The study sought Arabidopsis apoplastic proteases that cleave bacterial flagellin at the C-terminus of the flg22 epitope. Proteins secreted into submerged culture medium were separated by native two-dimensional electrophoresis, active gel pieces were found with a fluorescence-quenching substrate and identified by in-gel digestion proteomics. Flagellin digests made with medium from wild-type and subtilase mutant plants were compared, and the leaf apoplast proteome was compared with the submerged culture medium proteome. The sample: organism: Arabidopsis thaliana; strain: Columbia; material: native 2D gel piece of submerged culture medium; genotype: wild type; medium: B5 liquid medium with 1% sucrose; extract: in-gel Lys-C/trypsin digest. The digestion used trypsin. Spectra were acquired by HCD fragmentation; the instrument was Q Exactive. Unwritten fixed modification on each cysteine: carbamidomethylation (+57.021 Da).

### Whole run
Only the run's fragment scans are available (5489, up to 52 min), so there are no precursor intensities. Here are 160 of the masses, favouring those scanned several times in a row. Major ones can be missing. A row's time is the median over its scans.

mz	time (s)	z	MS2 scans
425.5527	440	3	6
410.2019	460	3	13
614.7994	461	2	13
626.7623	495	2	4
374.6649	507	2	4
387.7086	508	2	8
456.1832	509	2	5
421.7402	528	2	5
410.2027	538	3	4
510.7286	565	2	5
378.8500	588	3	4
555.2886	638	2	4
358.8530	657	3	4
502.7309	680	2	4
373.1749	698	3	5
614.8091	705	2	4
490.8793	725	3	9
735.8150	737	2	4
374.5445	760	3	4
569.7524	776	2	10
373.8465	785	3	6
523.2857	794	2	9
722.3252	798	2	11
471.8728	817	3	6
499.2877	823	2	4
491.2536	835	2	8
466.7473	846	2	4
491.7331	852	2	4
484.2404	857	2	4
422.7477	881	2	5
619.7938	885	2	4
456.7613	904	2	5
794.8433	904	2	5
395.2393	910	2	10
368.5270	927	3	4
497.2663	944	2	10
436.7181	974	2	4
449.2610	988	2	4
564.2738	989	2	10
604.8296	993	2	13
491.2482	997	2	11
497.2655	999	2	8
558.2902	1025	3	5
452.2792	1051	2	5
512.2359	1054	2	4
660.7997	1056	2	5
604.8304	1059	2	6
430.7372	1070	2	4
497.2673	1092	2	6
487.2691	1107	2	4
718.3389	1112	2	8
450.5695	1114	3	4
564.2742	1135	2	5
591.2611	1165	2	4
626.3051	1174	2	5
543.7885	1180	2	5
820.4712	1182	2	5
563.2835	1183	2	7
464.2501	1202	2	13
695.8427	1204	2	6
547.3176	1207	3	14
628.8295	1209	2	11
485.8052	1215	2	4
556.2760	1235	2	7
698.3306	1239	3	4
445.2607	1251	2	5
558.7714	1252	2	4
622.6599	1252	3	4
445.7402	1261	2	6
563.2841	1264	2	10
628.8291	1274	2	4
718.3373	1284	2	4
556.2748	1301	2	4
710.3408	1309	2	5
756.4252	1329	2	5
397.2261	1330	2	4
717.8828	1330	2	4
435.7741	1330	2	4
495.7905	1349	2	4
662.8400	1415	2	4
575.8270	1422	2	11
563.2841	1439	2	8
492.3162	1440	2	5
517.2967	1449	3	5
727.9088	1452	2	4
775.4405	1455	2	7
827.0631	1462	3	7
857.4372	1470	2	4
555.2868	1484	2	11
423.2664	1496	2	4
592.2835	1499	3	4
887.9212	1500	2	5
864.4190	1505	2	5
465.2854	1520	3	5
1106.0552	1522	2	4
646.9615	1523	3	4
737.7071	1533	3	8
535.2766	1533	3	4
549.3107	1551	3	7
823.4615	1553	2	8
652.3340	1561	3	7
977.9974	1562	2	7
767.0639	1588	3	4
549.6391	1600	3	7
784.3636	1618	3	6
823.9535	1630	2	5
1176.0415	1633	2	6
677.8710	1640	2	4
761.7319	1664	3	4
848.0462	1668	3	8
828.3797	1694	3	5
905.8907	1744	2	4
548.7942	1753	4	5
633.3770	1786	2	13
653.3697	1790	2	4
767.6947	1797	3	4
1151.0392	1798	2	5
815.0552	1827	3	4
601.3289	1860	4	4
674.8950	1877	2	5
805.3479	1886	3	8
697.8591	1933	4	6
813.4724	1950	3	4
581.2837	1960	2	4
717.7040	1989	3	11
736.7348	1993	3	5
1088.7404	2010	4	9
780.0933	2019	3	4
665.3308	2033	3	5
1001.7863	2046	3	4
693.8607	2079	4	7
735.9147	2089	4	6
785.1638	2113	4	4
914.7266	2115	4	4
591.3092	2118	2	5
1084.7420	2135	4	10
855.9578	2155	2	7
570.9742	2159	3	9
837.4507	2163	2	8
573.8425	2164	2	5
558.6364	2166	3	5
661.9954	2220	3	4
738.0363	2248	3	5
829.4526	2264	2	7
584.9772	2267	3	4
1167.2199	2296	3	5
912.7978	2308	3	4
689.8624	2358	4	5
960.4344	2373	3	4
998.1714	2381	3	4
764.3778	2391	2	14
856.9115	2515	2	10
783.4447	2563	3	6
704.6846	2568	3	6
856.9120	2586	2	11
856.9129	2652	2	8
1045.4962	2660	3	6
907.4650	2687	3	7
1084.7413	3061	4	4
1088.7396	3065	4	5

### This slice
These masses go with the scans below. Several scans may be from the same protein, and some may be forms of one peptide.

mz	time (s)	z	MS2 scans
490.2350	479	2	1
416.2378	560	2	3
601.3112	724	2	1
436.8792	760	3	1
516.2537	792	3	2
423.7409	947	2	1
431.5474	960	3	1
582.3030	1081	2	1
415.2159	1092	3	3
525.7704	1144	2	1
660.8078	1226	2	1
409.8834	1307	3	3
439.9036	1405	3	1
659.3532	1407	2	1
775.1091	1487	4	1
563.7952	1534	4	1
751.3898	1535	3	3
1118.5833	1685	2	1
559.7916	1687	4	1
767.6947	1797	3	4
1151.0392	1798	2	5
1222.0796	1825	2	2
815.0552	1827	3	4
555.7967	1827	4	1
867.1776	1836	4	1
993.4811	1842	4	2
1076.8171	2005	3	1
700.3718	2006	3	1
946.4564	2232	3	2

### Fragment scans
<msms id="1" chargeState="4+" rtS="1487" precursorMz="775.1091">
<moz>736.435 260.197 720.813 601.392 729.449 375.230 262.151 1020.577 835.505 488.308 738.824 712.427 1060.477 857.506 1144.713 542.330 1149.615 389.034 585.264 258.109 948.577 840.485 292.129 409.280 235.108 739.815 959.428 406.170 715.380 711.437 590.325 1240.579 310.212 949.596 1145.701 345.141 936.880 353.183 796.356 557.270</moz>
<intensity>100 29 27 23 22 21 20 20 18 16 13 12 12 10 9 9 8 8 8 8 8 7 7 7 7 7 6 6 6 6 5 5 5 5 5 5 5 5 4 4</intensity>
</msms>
Possible peptides: no confident match
Several fragments fit a peptide of similar m/z: FSGNPVLVPPPGIGAK (2+, m/z 775.44): 235.108 [b2], 292.129 [b3], 406.170 [b4], 542.330 [y6], 715.380 [b7], 736.435 [y8], 835.505 [y9], 1144.713 [y12]

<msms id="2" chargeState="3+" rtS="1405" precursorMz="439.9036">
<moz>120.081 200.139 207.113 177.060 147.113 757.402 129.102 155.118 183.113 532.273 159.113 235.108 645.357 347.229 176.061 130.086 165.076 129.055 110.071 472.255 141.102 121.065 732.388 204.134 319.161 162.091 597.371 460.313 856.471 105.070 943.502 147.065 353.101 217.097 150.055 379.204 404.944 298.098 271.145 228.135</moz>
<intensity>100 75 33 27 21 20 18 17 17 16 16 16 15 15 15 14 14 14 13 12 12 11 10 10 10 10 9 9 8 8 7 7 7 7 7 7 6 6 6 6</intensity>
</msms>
Possible peptides:
1. NIFSVCHISLK	near certain
Protein: Uncharacterized GPI-anchored protein At1g61900 (At1g61900, Q8GUI4, Arabidopsis thaliana)
Annotated peaks: 147.113 [y1 +K], 347.229 [y3 +SL], 460.313 [y4 +I], 597.371 [y5 +H], 757.402 [y6 +C], 379.204 [y6²⁺], 856.471 [y7 +V], 943.502 [y8 +S], 472.255 [y8²⁺], 228.135 [b2 +NI], 129.102 [y1-H2O], 130.086 [y1-NH3], 200.139 [a2], 207.113 [internal FS-CO], 217.097 [internal FS-H2O], 235.108 [internal FS], 298.098 [internal CH], 110.071 [Imm-H], 120.081 [Imm-F]

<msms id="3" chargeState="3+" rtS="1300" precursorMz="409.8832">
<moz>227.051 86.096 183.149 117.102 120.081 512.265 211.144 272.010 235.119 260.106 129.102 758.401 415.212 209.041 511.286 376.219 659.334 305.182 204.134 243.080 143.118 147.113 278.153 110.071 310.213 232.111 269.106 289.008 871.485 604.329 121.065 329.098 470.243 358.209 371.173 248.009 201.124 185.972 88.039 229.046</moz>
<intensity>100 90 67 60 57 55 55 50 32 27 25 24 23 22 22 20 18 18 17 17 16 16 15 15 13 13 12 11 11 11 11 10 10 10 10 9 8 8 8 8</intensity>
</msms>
Possible peptides:
1. VCPLVFPHMK	near certain
Protein: Uncharacterized GPI-anchored protein At1g61900 (At1g61900, Q8GUI4, Arabidopsis thaliana)
Annotated peaks: 147.113 [y1 +K], 278.153 [y2 +M], 415.212 [y3 +H], 512.265 [y4 +P], 659.334 [y5 +F], 758.401 [y6 +V], 871.485 [y7 +L], 260.106 [b2 +VC], 470.243 [b4 +PL], 129.102 [y1-H2O], 232.111 [a2], 310.213 [internal PLV], 371.173 [internal CPL], 86.096 [Imm-L/I], 110.071 [Imm-H], 120.081 [Imm-F]

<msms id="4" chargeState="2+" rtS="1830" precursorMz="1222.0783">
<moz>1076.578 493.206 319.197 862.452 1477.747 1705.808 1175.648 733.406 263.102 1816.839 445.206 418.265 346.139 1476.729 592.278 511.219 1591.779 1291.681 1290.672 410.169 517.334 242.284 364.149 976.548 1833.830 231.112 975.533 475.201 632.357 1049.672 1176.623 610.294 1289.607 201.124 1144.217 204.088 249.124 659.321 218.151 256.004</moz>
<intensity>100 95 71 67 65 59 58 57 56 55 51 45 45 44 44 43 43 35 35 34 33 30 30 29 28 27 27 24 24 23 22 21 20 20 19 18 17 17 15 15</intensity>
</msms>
Possible peptides:
1. FDFTVQNDGEDVTLETDVVTAK	near certain
Protein: Fasciclin-like arabinogalactan protein 2 (FLA2, Q9SU13, Arabidopsis thaliana)
Annotated peaks: 218.151 [y2 +AK], 319.197 [y3 +T], 418.265 [y4 +V], 517.334 [y5 +V], 632.357 [y6 +D], 733.406 [y7 +T], 862.452 [y8 +E], 975.533 [y9 +L], 1076.578 [y10 +T], 1175.648 [y11 +V], 1290.672 [y12 +D], 1476.729 [y14 +GE], 1591.779 [y15 +D], 1705.808 [y16 +N], 263.102 [b2 +FD], 410.169 [b3 +F], 511.219 [b4 +T], 201.124 [y2-NH3], 1816.839 [y17-NH3], 493.206 [b4-H2O], 592.278 [b5-H2O], 231.112 [internal FT-H2O], 249.124 [internal FT], 346.139 [internal DFT-H2O], 364.149 [internal DFT], 1291.681 [y12 M+1]

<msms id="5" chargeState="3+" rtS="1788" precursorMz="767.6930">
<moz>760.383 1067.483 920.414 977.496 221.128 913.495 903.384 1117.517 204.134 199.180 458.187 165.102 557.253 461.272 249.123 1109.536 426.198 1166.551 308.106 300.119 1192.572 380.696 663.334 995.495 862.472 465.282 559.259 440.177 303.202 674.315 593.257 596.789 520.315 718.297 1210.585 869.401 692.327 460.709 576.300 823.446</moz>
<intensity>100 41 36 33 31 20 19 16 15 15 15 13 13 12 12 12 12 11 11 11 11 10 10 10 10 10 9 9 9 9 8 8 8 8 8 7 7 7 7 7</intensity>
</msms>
Possible peptides:
1. TFQDTVDGGLTVFCPSDSAVGK	near certain
Protein: Fasciclin-like arabinogalactan protein 2 (FLA2, Q9SU13, Arabidopsis thaliana)
Annotated peaks: 204.134 [y2 +GK], 303.202 [y3 +V], 461.272 [y5 +SA], 576.300 [y6 +D], 663.334 [y7 +S], 760.383 [y8 +P], 380.696 [y8²⁺], 920.414 [y9 +C], 460.709 [y9²⁺], 1067.483 [y10 +F], 1166.551 [y11 +V], 249.123 [b2 +TF], 593.257 [b5 +QDT], 692.327 [b6 +V], 674.315 [b6-H2O], 903.384 [b9-H2O], 1117.517 [b11-H2O], 221.128 [a2], 300.119 [internal PSD], 308.106 [internal FC], 458.187 [internal PSDSA], 557.253 [internal PSDSAV]

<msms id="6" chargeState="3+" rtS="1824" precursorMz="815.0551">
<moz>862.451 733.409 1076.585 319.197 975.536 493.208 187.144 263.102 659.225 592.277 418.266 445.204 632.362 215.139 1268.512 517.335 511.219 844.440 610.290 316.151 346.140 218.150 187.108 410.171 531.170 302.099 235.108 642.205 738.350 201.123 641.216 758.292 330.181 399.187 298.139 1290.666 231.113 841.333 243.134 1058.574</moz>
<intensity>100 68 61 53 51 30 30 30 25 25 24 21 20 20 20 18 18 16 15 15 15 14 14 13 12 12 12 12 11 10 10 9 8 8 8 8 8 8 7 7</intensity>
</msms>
The same neutral mass as scan 4, at another charge and at about the same time. The peaks in common include scan 4's y3, y4, y5, y6, y7, y8, y9 and y10.
Possible peptides:
1. FDFTVQNDGEDVTLETDVVTAK	near certain
Protein: Fasciclin-like arabinogalactan protein 2 (FLA2, Q9SU13, Arabidopsis thaliana)
Annotated peaks: 218.150 [y2 +AK], 319.197 [y3 +T], 418.266 [y4 +V], 517.335 [y5 +V], 632.362 [y6 +D], 733.409 [y7 +T], 862.451 [y8 +E], 975.536 [y9 +L], 1076.585 [y10 +T], 263.102 [b2 +FD], 410.171 [b3 +F], 511.219 [b4 +T], 610.290 [b5 +V], 738.350 [b6 +Q], 1268.512 [b11], 201.123 [y2-NH3], 844.440 [y8-H2O], 1058.574 [y10-H2O], 493.208 [b4-H2O], 592.277 [b5-H2O], 235.108 [a2], 187.144 [internal TL-CO], 215.139 [internal TL], 243.134 [internal LE], 298.139 [internal DVT-H2O], 302.099 [internal DGE], 316.151 [internal DVT]

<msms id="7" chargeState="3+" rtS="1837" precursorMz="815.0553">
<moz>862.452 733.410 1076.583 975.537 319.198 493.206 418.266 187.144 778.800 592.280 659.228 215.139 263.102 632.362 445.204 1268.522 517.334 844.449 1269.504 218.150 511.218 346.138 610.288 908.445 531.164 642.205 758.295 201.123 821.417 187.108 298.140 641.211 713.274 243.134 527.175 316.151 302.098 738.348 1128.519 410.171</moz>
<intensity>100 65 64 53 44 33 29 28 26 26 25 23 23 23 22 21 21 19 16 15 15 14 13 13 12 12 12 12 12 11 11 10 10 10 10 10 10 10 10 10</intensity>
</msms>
The same precursor as scan 6 and at about the same time. The peaks in common include that scan's y3, y4, y5, y6, y7, y8, y9 and y10.
Possible peptides:
1. FDFTVQNDGEDVTLETDVVTAK	near certain
Protein: Fasciclin-like arabinogalactan protein 2 (FLA2, Q9SU13, Arabidopsis thaliana)
Annotated peaks: 218.150 [y2 +AK], 319.198 [y3 +T], 418.266 [y4 +V], 517.334 [y5 +V], 632.362 [y6 +D], 733.410 [y7 +T], 862.452 [y8 +E], 975.537 [y9 +L], 1076.583 [y10 +T], 263.102 [b2 +FD], 410.171 [b3 +F], 511.218 [b4 +T], 610.288 [b5 +V], 738.348 [b6 +Q], 201.123 [y2-NH3], 844.449 [y8-H2O], 493.206 [b4-H2O], 592.280 [b5-H2O], 187.144 [internal TL-CO], 215.139 [internal TL], 243.134 [internal LE], 298.140 [internal DVT-H2O], 302.098 [internal DGE], 316.151 [internal DVT]

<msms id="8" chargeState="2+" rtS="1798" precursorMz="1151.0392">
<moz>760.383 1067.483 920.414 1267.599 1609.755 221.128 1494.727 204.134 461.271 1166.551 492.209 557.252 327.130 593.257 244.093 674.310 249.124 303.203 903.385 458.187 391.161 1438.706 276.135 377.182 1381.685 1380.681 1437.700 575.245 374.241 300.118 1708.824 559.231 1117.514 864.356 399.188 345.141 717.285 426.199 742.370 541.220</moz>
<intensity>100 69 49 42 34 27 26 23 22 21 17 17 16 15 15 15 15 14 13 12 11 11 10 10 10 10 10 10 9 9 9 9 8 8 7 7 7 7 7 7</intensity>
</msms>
Same neutral mass as scan 5, at another charge and at about the same time. Shared peaks include that scan's b5, y2, y3, y5, y8, y9, y10 and y11.
Possible peptides:
1. TFQDTVDGGLTVFCPSDSAVGK	near certain
Protein: Fasciclin-like arabinogalactan protein 2 (FLA2, Q9SU13, Arabidopsis thaliana)
Annotated peaks: 204.134 [y2 +GK], 303.203 [y3 +V], 374.241 [y4 +A], 461.271 [y5 +S], 760.383 [y8 +PSD], 920.414 [y9 +C], 1067.483 [y10 +F], 1166.551 [y11 +V], 1267.599 [y12 +T], 1380.681 [y13 +L], 1437.700 [y14 +G], 1494.727 [y15 +G], 1609.755 [y16 +D], 1708.824 [y17 +V], 249.124 [b2 +TF], 377.182 [b3 +Q], 492.209 [b4 +D], 593.257 [b5 +T], 742.370 [y8-H2O], 575.245 [b5-H2O], 674.310 [b6-H2O], 903.385 [b9-H2O], 1117.514 [b11-H2O], 221.128 [a2], 244.093 [internal QD], 276.135 [internal FQ], 300.118 [internal PSD], 327.130 [internal QDT-H2O], 345.141 [internal QDT], 391.161 [internal FQD], 458.187 [internal PSDSA], 1381.685 [y13 M+1], 1438.706 [y14 M+1]

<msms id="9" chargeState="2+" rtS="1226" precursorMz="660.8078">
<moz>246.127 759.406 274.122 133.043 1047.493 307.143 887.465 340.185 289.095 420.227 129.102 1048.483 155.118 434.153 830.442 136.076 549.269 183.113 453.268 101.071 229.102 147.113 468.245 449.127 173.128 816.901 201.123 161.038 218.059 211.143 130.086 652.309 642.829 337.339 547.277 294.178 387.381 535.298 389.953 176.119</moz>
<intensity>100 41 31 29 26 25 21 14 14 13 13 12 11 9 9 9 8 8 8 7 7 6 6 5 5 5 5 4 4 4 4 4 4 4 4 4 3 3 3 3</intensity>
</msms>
Possible peptides:
1. CLCGAPLEICK	near certain
Protein: Polygalacturonase inhibitor 1 (PGIP1, Q9M5J9, Arabidopsis thaliana)
Annotated peaks: 147.113 [y1 +K], 307.143 [y2 +C], 420.227 [y3 +I], 549.269 [y4 +E], 759.406 [y6 +PL], 830.442 [y7 +A], 887.465 [y8 +G], 1047.493 [y9 +C], 274.122 [b2 +CL], 434.153 [b3 +C], 129.102 [y1-H2O], 130.086 [y1-NH3], 133.043 [a1], 246.127 [a2], 211.143 [internal PL], 218.059 [internal CG], 289.095 [internal CGA], 340.185 [internal PLE], 453.268 [internal PLEI]

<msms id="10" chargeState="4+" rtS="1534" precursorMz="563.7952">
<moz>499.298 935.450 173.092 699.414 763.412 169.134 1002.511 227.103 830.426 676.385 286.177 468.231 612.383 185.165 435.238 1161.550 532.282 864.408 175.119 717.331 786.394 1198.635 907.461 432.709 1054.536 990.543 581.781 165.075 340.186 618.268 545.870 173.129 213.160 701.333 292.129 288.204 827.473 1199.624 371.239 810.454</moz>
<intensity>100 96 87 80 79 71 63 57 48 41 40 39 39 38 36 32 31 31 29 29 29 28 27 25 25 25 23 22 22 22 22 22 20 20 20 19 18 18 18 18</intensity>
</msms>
Possible peptides:
1. TALVLYHGM[Oxidation]PVYQSLQM[Oxidation]LR	near certain
Protein: Fasciclin-like arabinogalactan protein 2 (FLA2, Q9SU13, Arabidopsis thaliana)
Annotated peaks: 175.119 [y1 +R], 288.204 [y2 +L], 435.238 [y3 +M[Oxidation]], 676.385 [y5 +LQ], 763.412 [y6 +S], 1054.536 [y8 +YQ], 173.092 [b2 +TA], 286.177 [b3 +L], 1002.511 [b9], 1198.635 [b11 +PV], 371.239 [y3-CH4SO], 499.298 [y4-CH4SO], 612.383 [y5-CH4SO], 699.414 [y6-CH4SO], 827.473 [y7-CH4SO], 990.543 [y8-CH4SO]

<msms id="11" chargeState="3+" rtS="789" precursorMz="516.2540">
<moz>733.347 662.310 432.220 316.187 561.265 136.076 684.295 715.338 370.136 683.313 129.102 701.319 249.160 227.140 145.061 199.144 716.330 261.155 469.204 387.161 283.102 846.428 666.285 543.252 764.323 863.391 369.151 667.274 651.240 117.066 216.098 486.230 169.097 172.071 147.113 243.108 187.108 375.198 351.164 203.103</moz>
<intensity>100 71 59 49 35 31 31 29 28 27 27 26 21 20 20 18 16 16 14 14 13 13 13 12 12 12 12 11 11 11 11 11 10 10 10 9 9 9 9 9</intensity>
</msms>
Possible peptides:
1. SGNGAVNTLATEGNNK	near certain
Protein: Fasciclin-like arabinogalactan protein 2 (FLA2, Q9SU13, Arabidopsis thaliana)
Annotated peaks: 147.113 [y1 +K], 261.155 [y2 +N], 375.198 [y3 +N], 432.220 [y4 +G], 561.265 [y5 +E], 662.310 [y6 +T], 733.347 [y7 +A], 846.428 [y8 +L], 145.061 [b2 +SG], 387.161 [b5 +NGA], 486.230 [b6 +V], 701.319 [b8 +NT], 129.102 [y1-H2O], 543.252 [y5-H2O], 715.338 [y7-H2O], 369.151 [b5-H2O], 370.136 [b5-NH3], 469.204 [b6-NH3], 683.313 [b8-H2O], 684.295 [b8-NH3], 117.066 [a2], 172.071 [internal GN], 216.098 [internal NT], 243.108 [internal NGA]

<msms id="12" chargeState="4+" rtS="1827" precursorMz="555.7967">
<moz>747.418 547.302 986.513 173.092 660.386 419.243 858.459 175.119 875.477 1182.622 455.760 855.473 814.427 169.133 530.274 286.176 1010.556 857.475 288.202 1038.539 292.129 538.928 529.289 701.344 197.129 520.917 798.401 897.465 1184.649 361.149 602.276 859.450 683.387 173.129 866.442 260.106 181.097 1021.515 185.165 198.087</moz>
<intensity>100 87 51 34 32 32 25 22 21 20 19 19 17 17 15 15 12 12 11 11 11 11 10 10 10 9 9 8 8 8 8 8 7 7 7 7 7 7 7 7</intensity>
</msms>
Against scan 10, the neutral mass is about 31.99 Da lighter. Shared peaks include that scan's b2, b3, y1 and y2.
Possible peptides:
1. TALVLYHGMPVYQSLQMLR	near certain
Protein: Fasciclin-like arabinogalactan protein 2 (FLA2, Q9SU13, Arabidopsis thaliana)
Annotated peaks: 175.119 [y1 +R], 288.202 [y2 +L], 419.243 [y3 +M], 547.302 [y4 +Q], 660.386 [y5 +L], 747.418 [y6 +S], 875.477 [y7 +Q], 1038.539 [y8 +Y], 173.092 [b2 +TA], 286.176 [b3 +L], 855.473 [b8], 986.513 [b9 +M], 529.289 [y4-H2O], 530.274 [y4-NH3], 857.475 [y7-H2O], 1021.515 [y8-NH3], 169.133 [internal PV-CO], 197.129 [internal PV], 260.106 [internal QM], 292.129 [internal YQ]

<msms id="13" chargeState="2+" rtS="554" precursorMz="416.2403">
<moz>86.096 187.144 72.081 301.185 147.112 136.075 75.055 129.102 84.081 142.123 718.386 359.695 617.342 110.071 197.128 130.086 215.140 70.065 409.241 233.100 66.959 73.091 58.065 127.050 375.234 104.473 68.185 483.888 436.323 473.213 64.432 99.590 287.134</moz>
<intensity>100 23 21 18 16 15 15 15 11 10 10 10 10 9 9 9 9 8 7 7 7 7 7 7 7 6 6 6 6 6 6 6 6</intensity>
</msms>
Possible peptides:
1. LTAHYVK	toss-up
Protein: Fasciclin-like arabinogalactan protein 2 (FLA2, Q9SU13, Arabidopsis thaliana), if the peptide is right
Annotated peaks: 147.112 [y1 +K], 409.241 [y3 +YV], 617.342 [y5 +AH], 718.386 [y6 +T], 359.695 [y6²⁺], 215.140 [b2 +LT], 129.102 [y1-H2O], 130.086 [y1-NH3], 197.128 [b2-H2O], 187.144 [a2], 473.213 [internal TAHY], 72.081 [Imm-V], 84.081 [Imm-K-NH3], 86.096 [Imm-L/I], 110.071 [Imm-H], 136.075 [Imm-Y]

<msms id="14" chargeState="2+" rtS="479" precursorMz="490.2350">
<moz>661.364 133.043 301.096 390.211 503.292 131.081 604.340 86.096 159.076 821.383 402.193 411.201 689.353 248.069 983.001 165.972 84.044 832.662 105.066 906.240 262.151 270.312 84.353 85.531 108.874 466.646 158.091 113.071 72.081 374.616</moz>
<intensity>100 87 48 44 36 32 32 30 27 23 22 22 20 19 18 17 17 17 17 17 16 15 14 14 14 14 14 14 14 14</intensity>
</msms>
Possible peptides:
1. ASCGTIQSR	near certain
Protein: Peroxidase 7 (PER7, Q9SY33, Arabidopsis thaliana)
Annotated peaks: 262.151 [y2 +SR], 390.211 [y3 +Q], 503.292 [y4 +I], 604.340 [y5 +T], 661.364 [y6 +G], 821.383 [y7 +C], 411.201 [y7²⁺], 159.076 [b2 +AS], 158.091 [y1-NH3], 402.193 [y7-H2O²⁺], 301.096 [b3-H2O], 131.081 [a2], 248.069 [internal SC], 84.044 [Imm-Q-NH3], 86.096 [Imm-L/I], 133.043 [Imm-C(cam)]

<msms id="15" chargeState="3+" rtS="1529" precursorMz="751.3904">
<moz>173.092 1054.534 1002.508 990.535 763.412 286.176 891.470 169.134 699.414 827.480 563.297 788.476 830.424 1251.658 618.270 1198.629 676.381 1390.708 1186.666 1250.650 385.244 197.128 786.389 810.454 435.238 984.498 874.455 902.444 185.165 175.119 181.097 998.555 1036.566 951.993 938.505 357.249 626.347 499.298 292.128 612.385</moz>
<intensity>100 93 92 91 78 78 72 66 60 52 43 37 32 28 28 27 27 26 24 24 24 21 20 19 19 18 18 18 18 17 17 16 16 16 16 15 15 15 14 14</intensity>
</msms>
Same neutral mass as scan 10, in a different charge state and at about the same time. The peaks in common include scan 10's b3, b9, b11, y1, y3, y5, y6 and y8.
Possible peptides:
1. TALVLYHGM[Oxidation]PVYQSLQM[Oxidation]LR	near certain
Protein: Fasciclin-like arabinogalactan protein 2 (FLA2, Q9SU13, Arabidopsis thaliana)
Annotated peaks: 175.119 [y1 +R], 435.238 [y3 +M[Oxidation]L], 563.297 [y4 +Q], 676.381 [y5 +L], 763.412 [y6 +S], 891.470 [y7 +Q], 1054.534 [y8 +Y], 1250.650 [y10 +PV], 173.092 [b2 +TA], 286.176 [b3 +L], 385.244 [b4 +V], 1002.508 [b9], 1198.629 [b11 +PV], 499.298 [y4-CH4SO], 612.385 [y5-CH4SO], 699.414 [y6-CH4SO], 990.535 [y8-CH4SO], 1390.708 [y12-CH4SO], 938.505 [b9-CH4SO], 984.498 [b9-H2O], 357.249 [a4], 169.134 [internal PV-CO], 197.128 [internal PV], 292.128 [internal YQ], 1251.658 [y10 M+1]

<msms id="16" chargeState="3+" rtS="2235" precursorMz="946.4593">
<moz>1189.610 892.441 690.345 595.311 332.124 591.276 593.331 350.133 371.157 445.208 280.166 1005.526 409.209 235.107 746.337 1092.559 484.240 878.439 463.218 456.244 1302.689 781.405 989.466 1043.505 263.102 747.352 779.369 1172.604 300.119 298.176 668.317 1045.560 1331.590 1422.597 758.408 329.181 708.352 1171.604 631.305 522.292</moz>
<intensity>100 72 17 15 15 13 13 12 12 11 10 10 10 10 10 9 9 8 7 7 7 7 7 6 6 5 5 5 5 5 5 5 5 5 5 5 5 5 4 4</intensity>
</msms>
Possible peptides:
1. DFSLQVGNQESGCLLPSLPSDAIFDK	near certain
Protein: Uncharacterized GPI-anchored protein At1g61900 (At1g61900, Q8GUI4, Arabidopsis thaliana)
Annotated peaks: 409.209 [y3 +FDK], 522.292 [y4 +I], 593.331 [y5 +A], 708.352 [y6 +D], 892.441 [y8 +PS], 1005.526 [y9 +L], 1092.559 [y10 +S], 1189.610 [y11 +P], 595.311 [y11²⁺], 1302.689 [y12 +L], 263.102 [b2 +DF], 350.133 [b3 +S], 463.218 [b4 +L], 591.276 [b5 +Q], 690.345 [b6 +V], 989.466 [b9 +GNQ], 1422.597 [b13], 1171.604 [y11-H2O], 332.124 [b3-H2O], 445.208 [b4-H2O], 235.107 [a2], 280.166 [internal LPS-H2O], 298.176 [internal LPS], 300.119 [internal PSD], 329.181 [internal SLQ], 371.157 [internal PSDA], 484.240 [internal PSDAI], 631.305 [internal PSDAIF], 1172.604 [y11-H2O M+1]

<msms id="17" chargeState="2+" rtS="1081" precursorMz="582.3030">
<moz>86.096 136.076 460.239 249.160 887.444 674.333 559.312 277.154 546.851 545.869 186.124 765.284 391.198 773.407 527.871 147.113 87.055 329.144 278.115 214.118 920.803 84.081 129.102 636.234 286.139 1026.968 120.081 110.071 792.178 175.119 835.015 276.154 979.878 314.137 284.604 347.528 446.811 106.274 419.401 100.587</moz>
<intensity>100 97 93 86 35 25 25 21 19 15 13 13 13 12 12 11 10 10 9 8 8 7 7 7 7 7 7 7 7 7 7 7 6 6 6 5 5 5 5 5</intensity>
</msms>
Possible peptides:
1. LYNVDVPSEK	near certain
Protein: rhamnogalacturonan endolyase (C24_LOCUS19083, A0A5S9XVE6, Arabidopsis thaliana)
Annotated peaks: 147.113 [y1 +K], 276.154 [y2 +E], 460.239 [y4 +PS], 559.312 [y5 +V], 674.333 [y6 +D], 773.407 [y7 +V], 887.444 [y8 +N], 277.154 [b2 +LY], 391.198 [b3 +N], 129.102 [y1-H2O], 249.160 [a2], 186.124 [internal NV-CO], 214.118 [internal NV], 278.115 [internal YN], 314.137 [internal PSE], 329.144 [internal NVD], 84.081 [Imm-K-NH3], 86.096 [Imm-L/I], 87.055 [Imm-N], 136.076 [Imm-Y]

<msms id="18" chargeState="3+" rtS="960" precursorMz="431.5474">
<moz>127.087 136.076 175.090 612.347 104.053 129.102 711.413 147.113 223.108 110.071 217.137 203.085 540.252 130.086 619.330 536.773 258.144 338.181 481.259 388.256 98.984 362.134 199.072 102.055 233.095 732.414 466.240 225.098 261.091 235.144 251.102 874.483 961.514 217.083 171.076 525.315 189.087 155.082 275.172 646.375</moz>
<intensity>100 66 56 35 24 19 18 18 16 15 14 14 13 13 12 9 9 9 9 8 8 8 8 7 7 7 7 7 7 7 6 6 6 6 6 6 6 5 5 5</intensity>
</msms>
Possible peptides:
1. AMESYVSHLQK	near certain
Protein: Uncharacterized GPI-anchored protein At1g61900 (At1g61900, Q8GUI4, Arabidopsis thaliana)
Annotated peaks: 147.113 [y1 +K], 275.172 [y2 +Q], 388.256 [y3 +L], 525.315 [y4 +H], 612.347 [y5 +S], 711.413 [y6 +V], 874.483 [y7 +Y], 961.514 [y8 +S], 481.259 [y8²⁺], 203.085 [b2 +AM], 129.102 [y1-H2O], 130.086 [y1-NH3], 258.144 [y2-NH3], 536.773 [y9-H2O²⁺], 175.090 [a2], 189.087 [internal ES-CO], 199.072 [internal ES-H2O], 217.083 [internal ES], 223.108 [internal SY-CO], 225.098 [internal SH], 233.095 [internal ME-CO], 251.102 [internal SY], 261.091 [internal ME], 338.181 [internal SHL], 466.240 [internal SHLQ], 102.055 [Imm-E], 104.053 [Imm-M], 110.071 [Imm-H], 136.076 [Imm-Y]

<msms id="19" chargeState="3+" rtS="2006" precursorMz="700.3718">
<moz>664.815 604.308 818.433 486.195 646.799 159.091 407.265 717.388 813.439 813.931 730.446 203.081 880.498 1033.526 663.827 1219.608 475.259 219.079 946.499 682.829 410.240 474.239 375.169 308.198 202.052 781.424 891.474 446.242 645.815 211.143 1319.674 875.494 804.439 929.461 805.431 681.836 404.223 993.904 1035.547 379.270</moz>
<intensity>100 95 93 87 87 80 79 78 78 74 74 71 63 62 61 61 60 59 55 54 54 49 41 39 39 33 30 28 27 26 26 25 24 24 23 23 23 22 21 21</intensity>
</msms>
Possible peptides:
1. AM[Oxidation]VGVPPLVWSQTLEAAASR	near certain
Protein: hypothetical protein (At5g66590, A0A5S9YHU9, Arabidopsis thaliana)
Annotated peaks: 404.223 [y4], 475.259 [y5 +A], 604.308 [y6 +E], 717.388 [y7 +L], 818.433 [y8 +T], 946.499 [y9 +Q], 1033.526 [y10 +S], 1219.608 [y11 +W], 813.439 [y15²⁺], 891.474 [y17²⁺ +GV], 219.079 [b2 +AM[Oxidation]], 375.169 [b4 +VG], 474.239 [b5 +V], 781.424 [b8 +PPL], 880.498 [b9 +V], 929.461 [y9-NH3], 804.439 [y15-H2O²⁺], 410.240 [b5-CH4SO], 446.242 [a5], 211.143 [internal PL], 308.198 [internal PPL], 407.265 [internal VPPL], 159.091 [Imm-W]

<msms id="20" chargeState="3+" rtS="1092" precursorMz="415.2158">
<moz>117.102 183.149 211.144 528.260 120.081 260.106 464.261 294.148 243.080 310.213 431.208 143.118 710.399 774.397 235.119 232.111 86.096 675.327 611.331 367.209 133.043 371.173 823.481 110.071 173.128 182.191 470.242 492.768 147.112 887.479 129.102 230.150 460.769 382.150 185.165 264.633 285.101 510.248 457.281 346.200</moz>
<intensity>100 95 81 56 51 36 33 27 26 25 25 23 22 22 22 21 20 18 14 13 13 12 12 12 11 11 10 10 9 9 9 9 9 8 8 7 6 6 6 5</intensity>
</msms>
Compared with scan 3, this peptide measures about 16.00 Da heavier. The peaks in common include scan 3's b2, b4 and y1. Moved by the same mass: scan 3's y2 to 294.148, y3 to 431.208, y4 to 528.260, y5 to 675.327, y6 to 774.397.
Possible peptides:
1. VCPLVFPHM[Oxidation]K	near certain
Protein: Uncharacterized GPI-anchored protein At1g61900 (At1g61900, Q8GUI4, Arabidopsis thaliana)
Annotated peaks: 147.112 [y1 +K], 294.148 [y2 +M[Oxidation]], 431.208 [y3 +H], 528.260 [y4 +P], 264.633 [y4²⁺], 675.327 [y5 +F], 774.397 [y6 +V], 887.479 [y7 +L], 492.768 [y8²⁺ +P], 260.106 [b2 +VC], 470.242 [b4 +PL], 129.102 [y1-H2O], 230.150 [y2-CH4SO], 367.209 [y3-CH4SO], 464.261 [y4-CH4SO], 510.248 [y4-H2O], 611.331 [y5-CH4SO], 710.399 [y6-CH4SO], 823.481 [y7-CH4SO], 460.769 [y8-CH4SO²⁺], 232.111 [a2], 310.213 [internal PLV], 371.173 [internal CPL], 457.281 [internal PLVF], 86.096 [Imm-L/I], 110.071 [Imm-H], 120.081 [Imm-F], 133.043 [Imm-C(cam)]

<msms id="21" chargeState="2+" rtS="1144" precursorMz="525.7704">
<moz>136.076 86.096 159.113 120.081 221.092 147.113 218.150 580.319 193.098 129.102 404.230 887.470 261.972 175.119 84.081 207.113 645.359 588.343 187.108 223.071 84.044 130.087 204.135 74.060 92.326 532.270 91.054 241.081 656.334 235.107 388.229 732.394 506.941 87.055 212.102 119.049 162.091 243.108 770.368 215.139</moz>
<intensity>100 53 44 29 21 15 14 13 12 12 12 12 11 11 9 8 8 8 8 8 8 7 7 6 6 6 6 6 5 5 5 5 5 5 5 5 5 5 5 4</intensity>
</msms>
Possible peptides:
1. YGANQLWAK	near certain
Protein: hypothetical protein (At5g66590, A0A5S9YHU9, Arabidopsis thaliana)
Annotated peaks: 147.113 [y1 +K], 218.150 [y2 +A], 404.230 [y3 +W], 887.470 [y8], 221.092 [b2 +YG], 129.102 [y1-H2O], 130.087 [y1-NH3], 193.098 [a2], 243.108 [internal NQ], 84.044 [Imm-Q-NH3], 84.081 [Imm-K-NH3], 86.096 [Imm-L/I], 87.055 [Imm-N], 136.076 [Imm-Y]

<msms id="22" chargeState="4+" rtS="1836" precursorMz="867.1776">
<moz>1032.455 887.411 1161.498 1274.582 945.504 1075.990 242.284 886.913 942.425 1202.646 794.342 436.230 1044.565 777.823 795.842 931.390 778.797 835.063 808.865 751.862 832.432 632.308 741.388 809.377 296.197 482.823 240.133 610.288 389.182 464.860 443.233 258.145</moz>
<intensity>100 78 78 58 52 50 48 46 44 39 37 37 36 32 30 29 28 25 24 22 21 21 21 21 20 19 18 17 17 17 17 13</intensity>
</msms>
Possible peptides:
1. VTISKPDGFVTGISYQGVDNLLETHNEDFNR	very likely
Protein: rhamnogalacturonan endolyase (C24_LOCUS19083, A0A5S9XVE6, Arabidopsis thaliana)
Annotated peaks: 436.230 [y3 +FNR], 794.342 [y6 +NED], 931.390 [y7 +H], 1032.455 [y8 +T], 1161.498 [y9 +E], 1274.582 [y10 +L], 808.865 [y13²⁺ +DNL], 886.913 [y15²⁺ +GV], 1075.990 [y18²⁺ +SYQ], 945.504 [b9], 1044.565 [b10 +V], 1202.646 [b12 +TG], 942.425 [y16-NH3²⁺], 296.197 [b3-H2O], 240.133 [internal VTG-H2O], 258.145 [internal VTG], 887.411 [y15²⁺ M+1]

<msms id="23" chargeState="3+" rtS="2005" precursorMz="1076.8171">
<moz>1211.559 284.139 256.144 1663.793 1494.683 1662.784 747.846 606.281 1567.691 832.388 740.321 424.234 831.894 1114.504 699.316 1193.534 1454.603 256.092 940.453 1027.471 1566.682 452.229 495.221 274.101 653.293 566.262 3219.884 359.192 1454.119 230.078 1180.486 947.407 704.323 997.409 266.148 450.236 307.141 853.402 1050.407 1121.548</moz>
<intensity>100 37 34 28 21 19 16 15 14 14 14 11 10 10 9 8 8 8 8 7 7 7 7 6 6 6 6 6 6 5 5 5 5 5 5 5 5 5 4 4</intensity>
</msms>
Possible peptides:
1. DTGISFTCDLNDNIPAPWPSSSLSSASTCK	near certain
Protein: Uncharacterized GPI-anchored protein At1g61900 (At1g61900, Q8GUI4, Arabidopsis thaliana)
Annotated peaks: 307.141 [y2 +CK], 495.221 [y4 +ST], 566.262 [y5 +A], 653.293 [y6 +S], 740.321 [y7 +S], 853.402 [y8 +L], 940.453 [y9 +S], 1027.471 [y10 +S], 1114.504 [y11 +S], 1211.559 [y12 +P], 606.281 [y12²⁺], 699.316 [y13²⁺ +W], 1494.683 [y14 +P], 747.846 [y14²⁺], 1662.784 [y16 +PA], 831.894 [y16²⁺], 274.101 [b3 +DTG], 997.409 [b9], 1566.682 [b14], 1193.534 [y12-H2O], 256.092 [b3-H2O], 704.323 [b7-H2O], 230.078 [internal ND], 256.144 [internal PW-CO], 266.148 [internal PAP], 284.139 [internal PW], 359.192 [internal TGIS], 452.229 [internal PAPW], 1663.793 [y16 M+1]

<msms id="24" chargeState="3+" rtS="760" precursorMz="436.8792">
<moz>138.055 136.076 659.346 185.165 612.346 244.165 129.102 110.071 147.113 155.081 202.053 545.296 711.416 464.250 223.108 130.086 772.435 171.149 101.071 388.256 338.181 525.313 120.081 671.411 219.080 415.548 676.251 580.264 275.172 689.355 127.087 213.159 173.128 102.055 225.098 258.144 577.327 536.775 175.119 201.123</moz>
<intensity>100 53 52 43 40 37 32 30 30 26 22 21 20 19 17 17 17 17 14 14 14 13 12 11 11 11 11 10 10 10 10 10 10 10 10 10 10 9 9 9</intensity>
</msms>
Against scan 18, this peptide measures about 16.00 Da heavier. Shared peaks include scan 18's y1, y2, y3, y4, y5 and y6. Shifted by that mass: that scan's b2 to 219.080.
Possible peptides:
1. AM[Oxidation]ESYVSHLQK	near certain
Protein: Uncharacterized GPI-anchored protein At1g61900 (At1g61900, Q8GUI4, Arabidopsis thaliana)
Annotated peaks: 147.113 [y1 +K], 275.172 [y2 +Q], 388.256 [y3 +L], 525.313 [y4 +H], 612.346 [y5 +S], 711.416 [y6 +V], 219.080 [b2 +AM[Oxidation]], 129.102 [y1-H2O], 130.086 [y1-NH3], 258.144 [y2-NH3], 536.775 [y9-H2O²⁺], 155.081 [b2-CH4SO], 415.548 [precursor-CH4SO³⁺], 338.181 [internal SHL], 101.071 [Imm-Q], 102.055 [Imm-E], 110.071 [Imm-H], 136.076 [Imm-Y]

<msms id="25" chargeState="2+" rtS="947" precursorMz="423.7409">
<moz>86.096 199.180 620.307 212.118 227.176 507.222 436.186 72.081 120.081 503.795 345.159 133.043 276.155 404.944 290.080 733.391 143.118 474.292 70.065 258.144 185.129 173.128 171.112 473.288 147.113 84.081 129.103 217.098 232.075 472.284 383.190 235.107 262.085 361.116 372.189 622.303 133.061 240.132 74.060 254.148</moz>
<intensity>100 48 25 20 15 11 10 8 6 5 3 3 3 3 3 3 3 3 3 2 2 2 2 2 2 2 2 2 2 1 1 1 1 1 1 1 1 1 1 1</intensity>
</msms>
Possible peptides:
1. LLLACEK	near certain
Protein: Uncharacterized GPI-anchored protein At1g61900 (At1g61900, Q8GUI4, Arabidopsis thaliana)
Annotated peaks: 147.113 [y1 +K], 276.155 [y2 +E], 436.186 [y3 +C], 507.222 [y4 +A], 620.307 [y5 +L], 733.391 [y6 +L], 227.176 [b2 +LL], 129.103 [y1-H2O], 258.144 [y2-H2O], 199.180 [a2], 185.129 [internal LA], 232.075 [internal AC], 262.085 [internal CE-CO], 290.080 [internal CE], 345.159 [internal LAC], 361.116 [internal ACE], 84.081 [Imm-K-NH3], 86.096 [Imm-L/I], 133.043 [Imm-C(cam)]

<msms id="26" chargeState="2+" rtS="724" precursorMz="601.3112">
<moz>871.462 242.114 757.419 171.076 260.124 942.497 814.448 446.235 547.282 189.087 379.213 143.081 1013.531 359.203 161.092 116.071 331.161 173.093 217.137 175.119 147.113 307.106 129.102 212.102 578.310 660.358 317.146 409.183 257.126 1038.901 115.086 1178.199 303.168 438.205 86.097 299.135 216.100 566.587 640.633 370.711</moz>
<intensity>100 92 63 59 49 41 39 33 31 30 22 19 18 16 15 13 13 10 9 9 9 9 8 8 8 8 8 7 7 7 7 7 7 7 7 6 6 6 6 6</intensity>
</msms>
Possible peptides:
1. STAAGGPLTSPSR	near certain
Protein: Proline-rich receptor-like protein kinase PERK13 (PERK13, Q9CAL8, Arabidopsis thaliana)
Annotated peaks: 175.119 [y1 +R], 359.203 [y3 +PS], 446.235 [y4 +S], 547.282 [y5 +T], 757.419 [y7 +PL], 379.213 [y7²⁺], 814.448 [y8 +G], 871.462 [y9 +G], 942.497 [y10 +A], 1013.531 [y11 +A], 189.087 [b2 +ST], 260.124 [b3 +A], 331.161 [b4 +A], 171.076 [b2-H2O], 242.114 [b3-H2O], 161.092 [a2], 303.168 [a4], 115.086 [internal AA-CO], 143.081 [internal AA], 173.093 [internal TA], 212.102 [internal GGP], 257.126 [internal AAGG], 86.097 [Imm-L/I]

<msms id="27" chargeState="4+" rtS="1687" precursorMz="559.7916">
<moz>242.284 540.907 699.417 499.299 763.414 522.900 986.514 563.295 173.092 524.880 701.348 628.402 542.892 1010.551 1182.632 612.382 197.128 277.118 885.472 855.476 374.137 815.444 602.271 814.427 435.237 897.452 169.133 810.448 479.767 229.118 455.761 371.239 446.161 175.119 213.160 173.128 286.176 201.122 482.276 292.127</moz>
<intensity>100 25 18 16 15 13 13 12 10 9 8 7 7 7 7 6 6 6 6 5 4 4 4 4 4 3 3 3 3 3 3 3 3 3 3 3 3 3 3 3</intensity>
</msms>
Against scan 15, this peptide measures about 16.01 Da lighter. Recurring here: scan 15's b2, b3, y1, y3, y4 and y6. Shifted by that mass: that scan's b9 to 986.514, b11 to 1182.632.
Possible peptides:
1. TALVLYHGMPVYQSLQM[Oxidation]LR	very likely
Protein: Fasciclin-like arabinogalactan protein 2 (FLA2, Q9SU13, Arabidopsis thaliana)
Annotated peaks: 175.119 [y1 +R], 435.237 [y3 +M[Oxidation]L], 563.295 [y4 +Q], 763.414 [y6 +SL], 173.092 [b2 +TA], 286.176 [b3 +L], 855.476 [b8], 986.514 [b9 +M], 1182.632 [b11 +PV], 371.239 [y3-CH4SO], 499.299 [y4-CH4SO], 612.382 [y5-CH4SO], 699.417 [y6-CH4SO]

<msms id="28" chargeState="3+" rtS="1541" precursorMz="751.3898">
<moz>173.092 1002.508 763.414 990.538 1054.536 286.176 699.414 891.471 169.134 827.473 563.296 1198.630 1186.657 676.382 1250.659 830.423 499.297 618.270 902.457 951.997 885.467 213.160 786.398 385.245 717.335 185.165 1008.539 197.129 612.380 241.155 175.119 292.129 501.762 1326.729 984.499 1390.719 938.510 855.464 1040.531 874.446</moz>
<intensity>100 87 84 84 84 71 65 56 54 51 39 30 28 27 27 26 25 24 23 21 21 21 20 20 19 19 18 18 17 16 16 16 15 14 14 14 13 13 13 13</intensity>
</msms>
The same precursor as scan 15 and at about the same time. The peaks in common include that scan's b11, y1, y4, y5, y6, y7, y8 and y10.
Possible peptides:
1. TALVLYHGM[Oxidation]PVYQSLQM[Oxidation]LR	near certain
Protein: Fasciclin-like arabinogalactan protein 2 (FLA2, Q9SU13, Arabidopsis thaliana)
Annotated peaks: 175.119 [y1 +R], 563.296 [y4 +QM[Oxidation]L], 676.382 [y5 +L], 763.414 [y6 +S], 891.471 [y7 +Q], 1054.536 [y8 +Y], 1250.659 [y10 +PV], 1040.531 [y17²⁺], 173.092 [b2 +TA], 286.176 [b3 +L], 385.245 [b4 +V], 1002.508 [b9], 501.762 [b9²⁺], 1198.630 [b11 +PV], 499.297 [y4-CH4SO], 612.380 [y5-CH4SO], 699.414 [y6-CH4SO], 827.473 [y7-CH4SO], 874.446 [y7-NH3], 990.538 [y8-CH4SO], 1186.657 [y10-CH4SO], 1390.719 [y12-CH4SO], 1008.539 [y17-CH4SO²⁺], 938.510 [b9-CH4SO], 984.499 [b9-H2O], 169.134 [internal PV-CO], 185.165 [internal LV-CO], 197.129 [internal PV], 213.160 [internal LV], 292.129 [internal YQ]

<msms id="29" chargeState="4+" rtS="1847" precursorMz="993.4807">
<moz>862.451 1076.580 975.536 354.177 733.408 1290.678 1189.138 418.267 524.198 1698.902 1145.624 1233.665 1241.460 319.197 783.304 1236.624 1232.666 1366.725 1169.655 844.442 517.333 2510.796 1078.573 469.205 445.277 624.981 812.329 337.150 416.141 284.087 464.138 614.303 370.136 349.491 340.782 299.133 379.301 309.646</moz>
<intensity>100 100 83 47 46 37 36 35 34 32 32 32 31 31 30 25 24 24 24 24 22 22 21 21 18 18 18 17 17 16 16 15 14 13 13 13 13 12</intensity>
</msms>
Against scan 7, this peptide measures about 1527.75 Da heavier. Shared peaks include that scan's y3, y4, y5, y7, y8, y9 and y10.
Possible peptides:
1. SGNGAVNTLATEGNNKFDFTVQNDGEDVTLETDVVTAK	toss-up
Protein: Fasciclin-like arabinogalactan protein 2 (FLA2, Q9SU13, Arabidopsis thaliana), if the peptide is right
Annotated peaks: 319.197 [y3 +TAK], 418.267 [y4 +V], 517.333 [y5 +V], 733.408 [y7 +TD], 862.451 [y8 +E], 975.536 [y9 +L], 1076.580 [y10 +T], 1290.678 [y12 +DV], 844.442 [y8-H2O], 370.136 [b5-NH3], 469.205 [b6-NH3], 416.141 [internal NDGE]

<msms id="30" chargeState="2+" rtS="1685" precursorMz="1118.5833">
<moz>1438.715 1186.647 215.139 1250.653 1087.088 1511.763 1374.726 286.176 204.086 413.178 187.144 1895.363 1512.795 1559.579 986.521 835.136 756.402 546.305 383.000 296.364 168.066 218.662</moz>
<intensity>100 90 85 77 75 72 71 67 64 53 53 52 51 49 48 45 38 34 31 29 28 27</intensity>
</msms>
Relative to scan 28, the neutral mass is about 16.00 Da lighter. Recurring here: that scan's b3 and y10. Shifted by that mass: that scan's b9 to 986.521.
Possible peptides:
1. TALVLYHGMPVYQSLQM[Oxidation]LR	toss-up
Protein: Fasciclin-like arabinogalactan protein 2 (FLA2, Q9SU13, Arabidopsis thaliana), if the peptide is right
Annotated peaks: 1250.653 [y10], 1438.715 [y12 +GM], 286.176 [b3 +TAL], 986.521 [b9], 1374.726 [y12-CH4SO]

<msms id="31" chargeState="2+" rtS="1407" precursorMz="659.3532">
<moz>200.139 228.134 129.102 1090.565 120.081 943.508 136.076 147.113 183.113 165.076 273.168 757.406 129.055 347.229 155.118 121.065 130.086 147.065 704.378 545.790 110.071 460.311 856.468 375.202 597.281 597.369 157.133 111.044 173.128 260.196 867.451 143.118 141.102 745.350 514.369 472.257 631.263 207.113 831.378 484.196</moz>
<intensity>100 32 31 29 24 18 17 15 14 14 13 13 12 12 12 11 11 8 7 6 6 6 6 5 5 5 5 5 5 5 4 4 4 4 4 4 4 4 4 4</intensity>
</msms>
Same neutral mass as scan 2, in a different charge state and at about the same time. Shared peaks include that scan's y1, y3, y4, y5, y6, y7, y8 and y8²⁺.
Possible peptides:
1. NIFSVCHISLK	near certain
Protein: Uncharacterized GPI-anchored protein At1g61900 (At1g61900, Q8GUI4, Arabidopsis thaliana)
Annotated peaks: 147.113 [y1 +K], 260.196 [y2 +L], 347.229 [y3 +S], 460.311 [y4 +I], 597.369 [y5 +H], 757.406 [y6 +C], 856.468 [y7 +V], 943.508 [y8 +S], 472.257 [y8²⁺], 1090.565 [y9 +F], 545.790 [y9²⁺], 228.134 [b2 +NI], 375.202 [b3 +F], 129.102 [y1-H2O], 130.086 [y1-NH3], 200.139 [a2], 484.196 [internal SVCH], 110.071 [Imm-H], 120.081 [Imm-F]

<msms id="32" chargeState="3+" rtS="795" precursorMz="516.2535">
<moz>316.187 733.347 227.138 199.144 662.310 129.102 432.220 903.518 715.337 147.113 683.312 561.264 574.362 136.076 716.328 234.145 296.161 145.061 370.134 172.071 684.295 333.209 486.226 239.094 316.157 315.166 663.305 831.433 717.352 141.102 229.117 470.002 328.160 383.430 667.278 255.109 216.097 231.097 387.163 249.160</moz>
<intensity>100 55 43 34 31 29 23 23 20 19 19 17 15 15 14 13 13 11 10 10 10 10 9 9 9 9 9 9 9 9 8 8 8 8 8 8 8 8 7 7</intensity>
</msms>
The same precursor as scan 11 and at about the same time. The peaks in common include scan 11's b2, b5, b6, y1, y4, y5, y6 and y7.
Possible peptides:
1. SGNGAVNTLATEGNNK	near certain
Protein: Fasciclin-like arabinogalactan protein 2 (FLA2, Q9SU13, Arabidopsis thaliana)
Annotated peaks: 147.113 [y1 +K], 432.220 [y4 +GNN], 561.264 [y5 +E], 662.310 [y6 +T], 733.347 [y7 +A], 145.061 [b2 +SG], 387.163 [b5 +NGA], 486.226 [b6 +V], 129.102 [y1-H2O], 715.337 [y7-H2O], 716.328 [y7-NH3], 370.134 [b5-NH3], 683.312 [b8-H2O], 684.295 [b8-NH3], 315.166 [internal VNT]

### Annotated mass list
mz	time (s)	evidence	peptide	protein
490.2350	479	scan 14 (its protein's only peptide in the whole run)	ASCGTIQSR	PER7 (rests on one peptide)
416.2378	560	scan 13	LTAHYVK (uncertain)	FLA2, if the peptide is right
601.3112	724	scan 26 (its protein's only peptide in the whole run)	STAAGGPLTSPSR	PERK13 (rests on one peptide)
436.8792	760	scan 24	AM[Oxidation]ESYVSHLQK	At1g61900
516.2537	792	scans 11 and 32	SGNGAVNTLATEGNNK	FLA2
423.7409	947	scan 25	LLLACEK	At1g61900
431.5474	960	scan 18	AMESYVSHLQK	At1g61900
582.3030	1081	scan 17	LYNVDVPSEK	rhamnogalacturonan endolyase (A0A5S9XVE6)
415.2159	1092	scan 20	VCPLVFPHM[Oxidation]K	At1g61900
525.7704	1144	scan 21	YGANQLWAK	hypothetical protein (A0A5S9YHU9)
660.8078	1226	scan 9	CLCGAPLEICK	PGIP1
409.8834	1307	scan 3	VCPLVFPHMK	At1g61900
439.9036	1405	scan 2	NIFSVCHISLK	At1g61900
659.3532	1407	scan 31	NIFSVCHISLK	At1g61900
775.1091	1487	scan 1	unassigned	-
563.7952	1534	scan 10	TALVLYHGM[Oxidation]PVYQSLQM[Oxidation]LR	FLA2
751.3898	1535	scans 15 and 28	TALVLYHGM[Oxidation]PVYQSLQM[Oxidation]LR	FLA2
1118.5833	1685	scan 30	TALVLYHGMPVYQSLQM[Oxidation]LR (uncertain)	FLA2, if the peptide is right
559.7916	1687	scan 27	TALVLYHGMPVYQSLQM[Oxidation]LR	FLA2
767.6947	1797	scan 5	TFQDTVDGGLTVFCPSDSAVGK	FLA2
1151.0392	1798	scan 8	TFQDTVDGGLTVFCPSDSAVGK	FLA2
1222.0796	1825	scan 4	FDFTVQNDGEDVTLETDVVTAK	FLA2
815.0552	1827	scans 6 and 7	FDFTVQNDGEDVTLETDVVTAK	FLA2
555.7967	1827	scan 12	TALVLYHGMPVYQSLQMLR	FLA2
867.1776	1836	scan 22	VTISKPDGFVTGISYQGVDNLLETHNEDFNR	rhamnogalacturonan endolyase (A0A5S9XVE6)
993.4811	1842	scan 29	SGNGAVNTLATEGNNKFDFTVQNDGEDVTLETDVVTAK (uncertain)	FLA2, if the peptide is right
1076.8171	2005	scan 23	DTGISFTCDLNDNIPAPWPSSSLSSASTCK	At1g61900
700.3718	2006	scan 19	AM[Oxidation]VGVPPLVWSQTLEAAASR	hypothetical protein (A0A5S9YHU9)
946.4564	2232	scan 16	DFSLQVGNQESGCLLPSLPSDAIFDK	At1g61900

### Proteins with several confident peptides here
- Scans 2, 3, 16, 18, 20, 23, 24, 25 and 31: 6 peptides of Uncharacterized GPI-anchored protein At1g61900 (At1g61900, Q8GUI4, Arabidopsis thaliana). These scans cover residues 182-188, 261-270, 289-299 and 327-393 of its 433 residues.
- Scans 4, 5, 6, 7, 8, 10, 11, 12, 15, 27, 28 and 32: 4 peptides of Fasciclin-like arabinogalactan protein 2 (FLA2, Q9SU13, Arabidopsis thaliana). These scans cover residues 215-236 and 250-306 of its 403 residues. Scans 13, 29 and 30 may belong here too.
- Scans 17 and 22: 2 peptides of rhamnogalacturonan endolyase (C24_LOCUS19083, A0A5S9XVE6, Arabidopsis thaliana). These scans cover residues 25-55 and 597-606 of its 646 residues.
- Scans 19 and 21: 2 peptides of hypothetical protein (At5g66590, A0A5S9YHU9, Arabidopsis thaliana). These scans cover residues 58-77 and 98-106 of its 185 residues.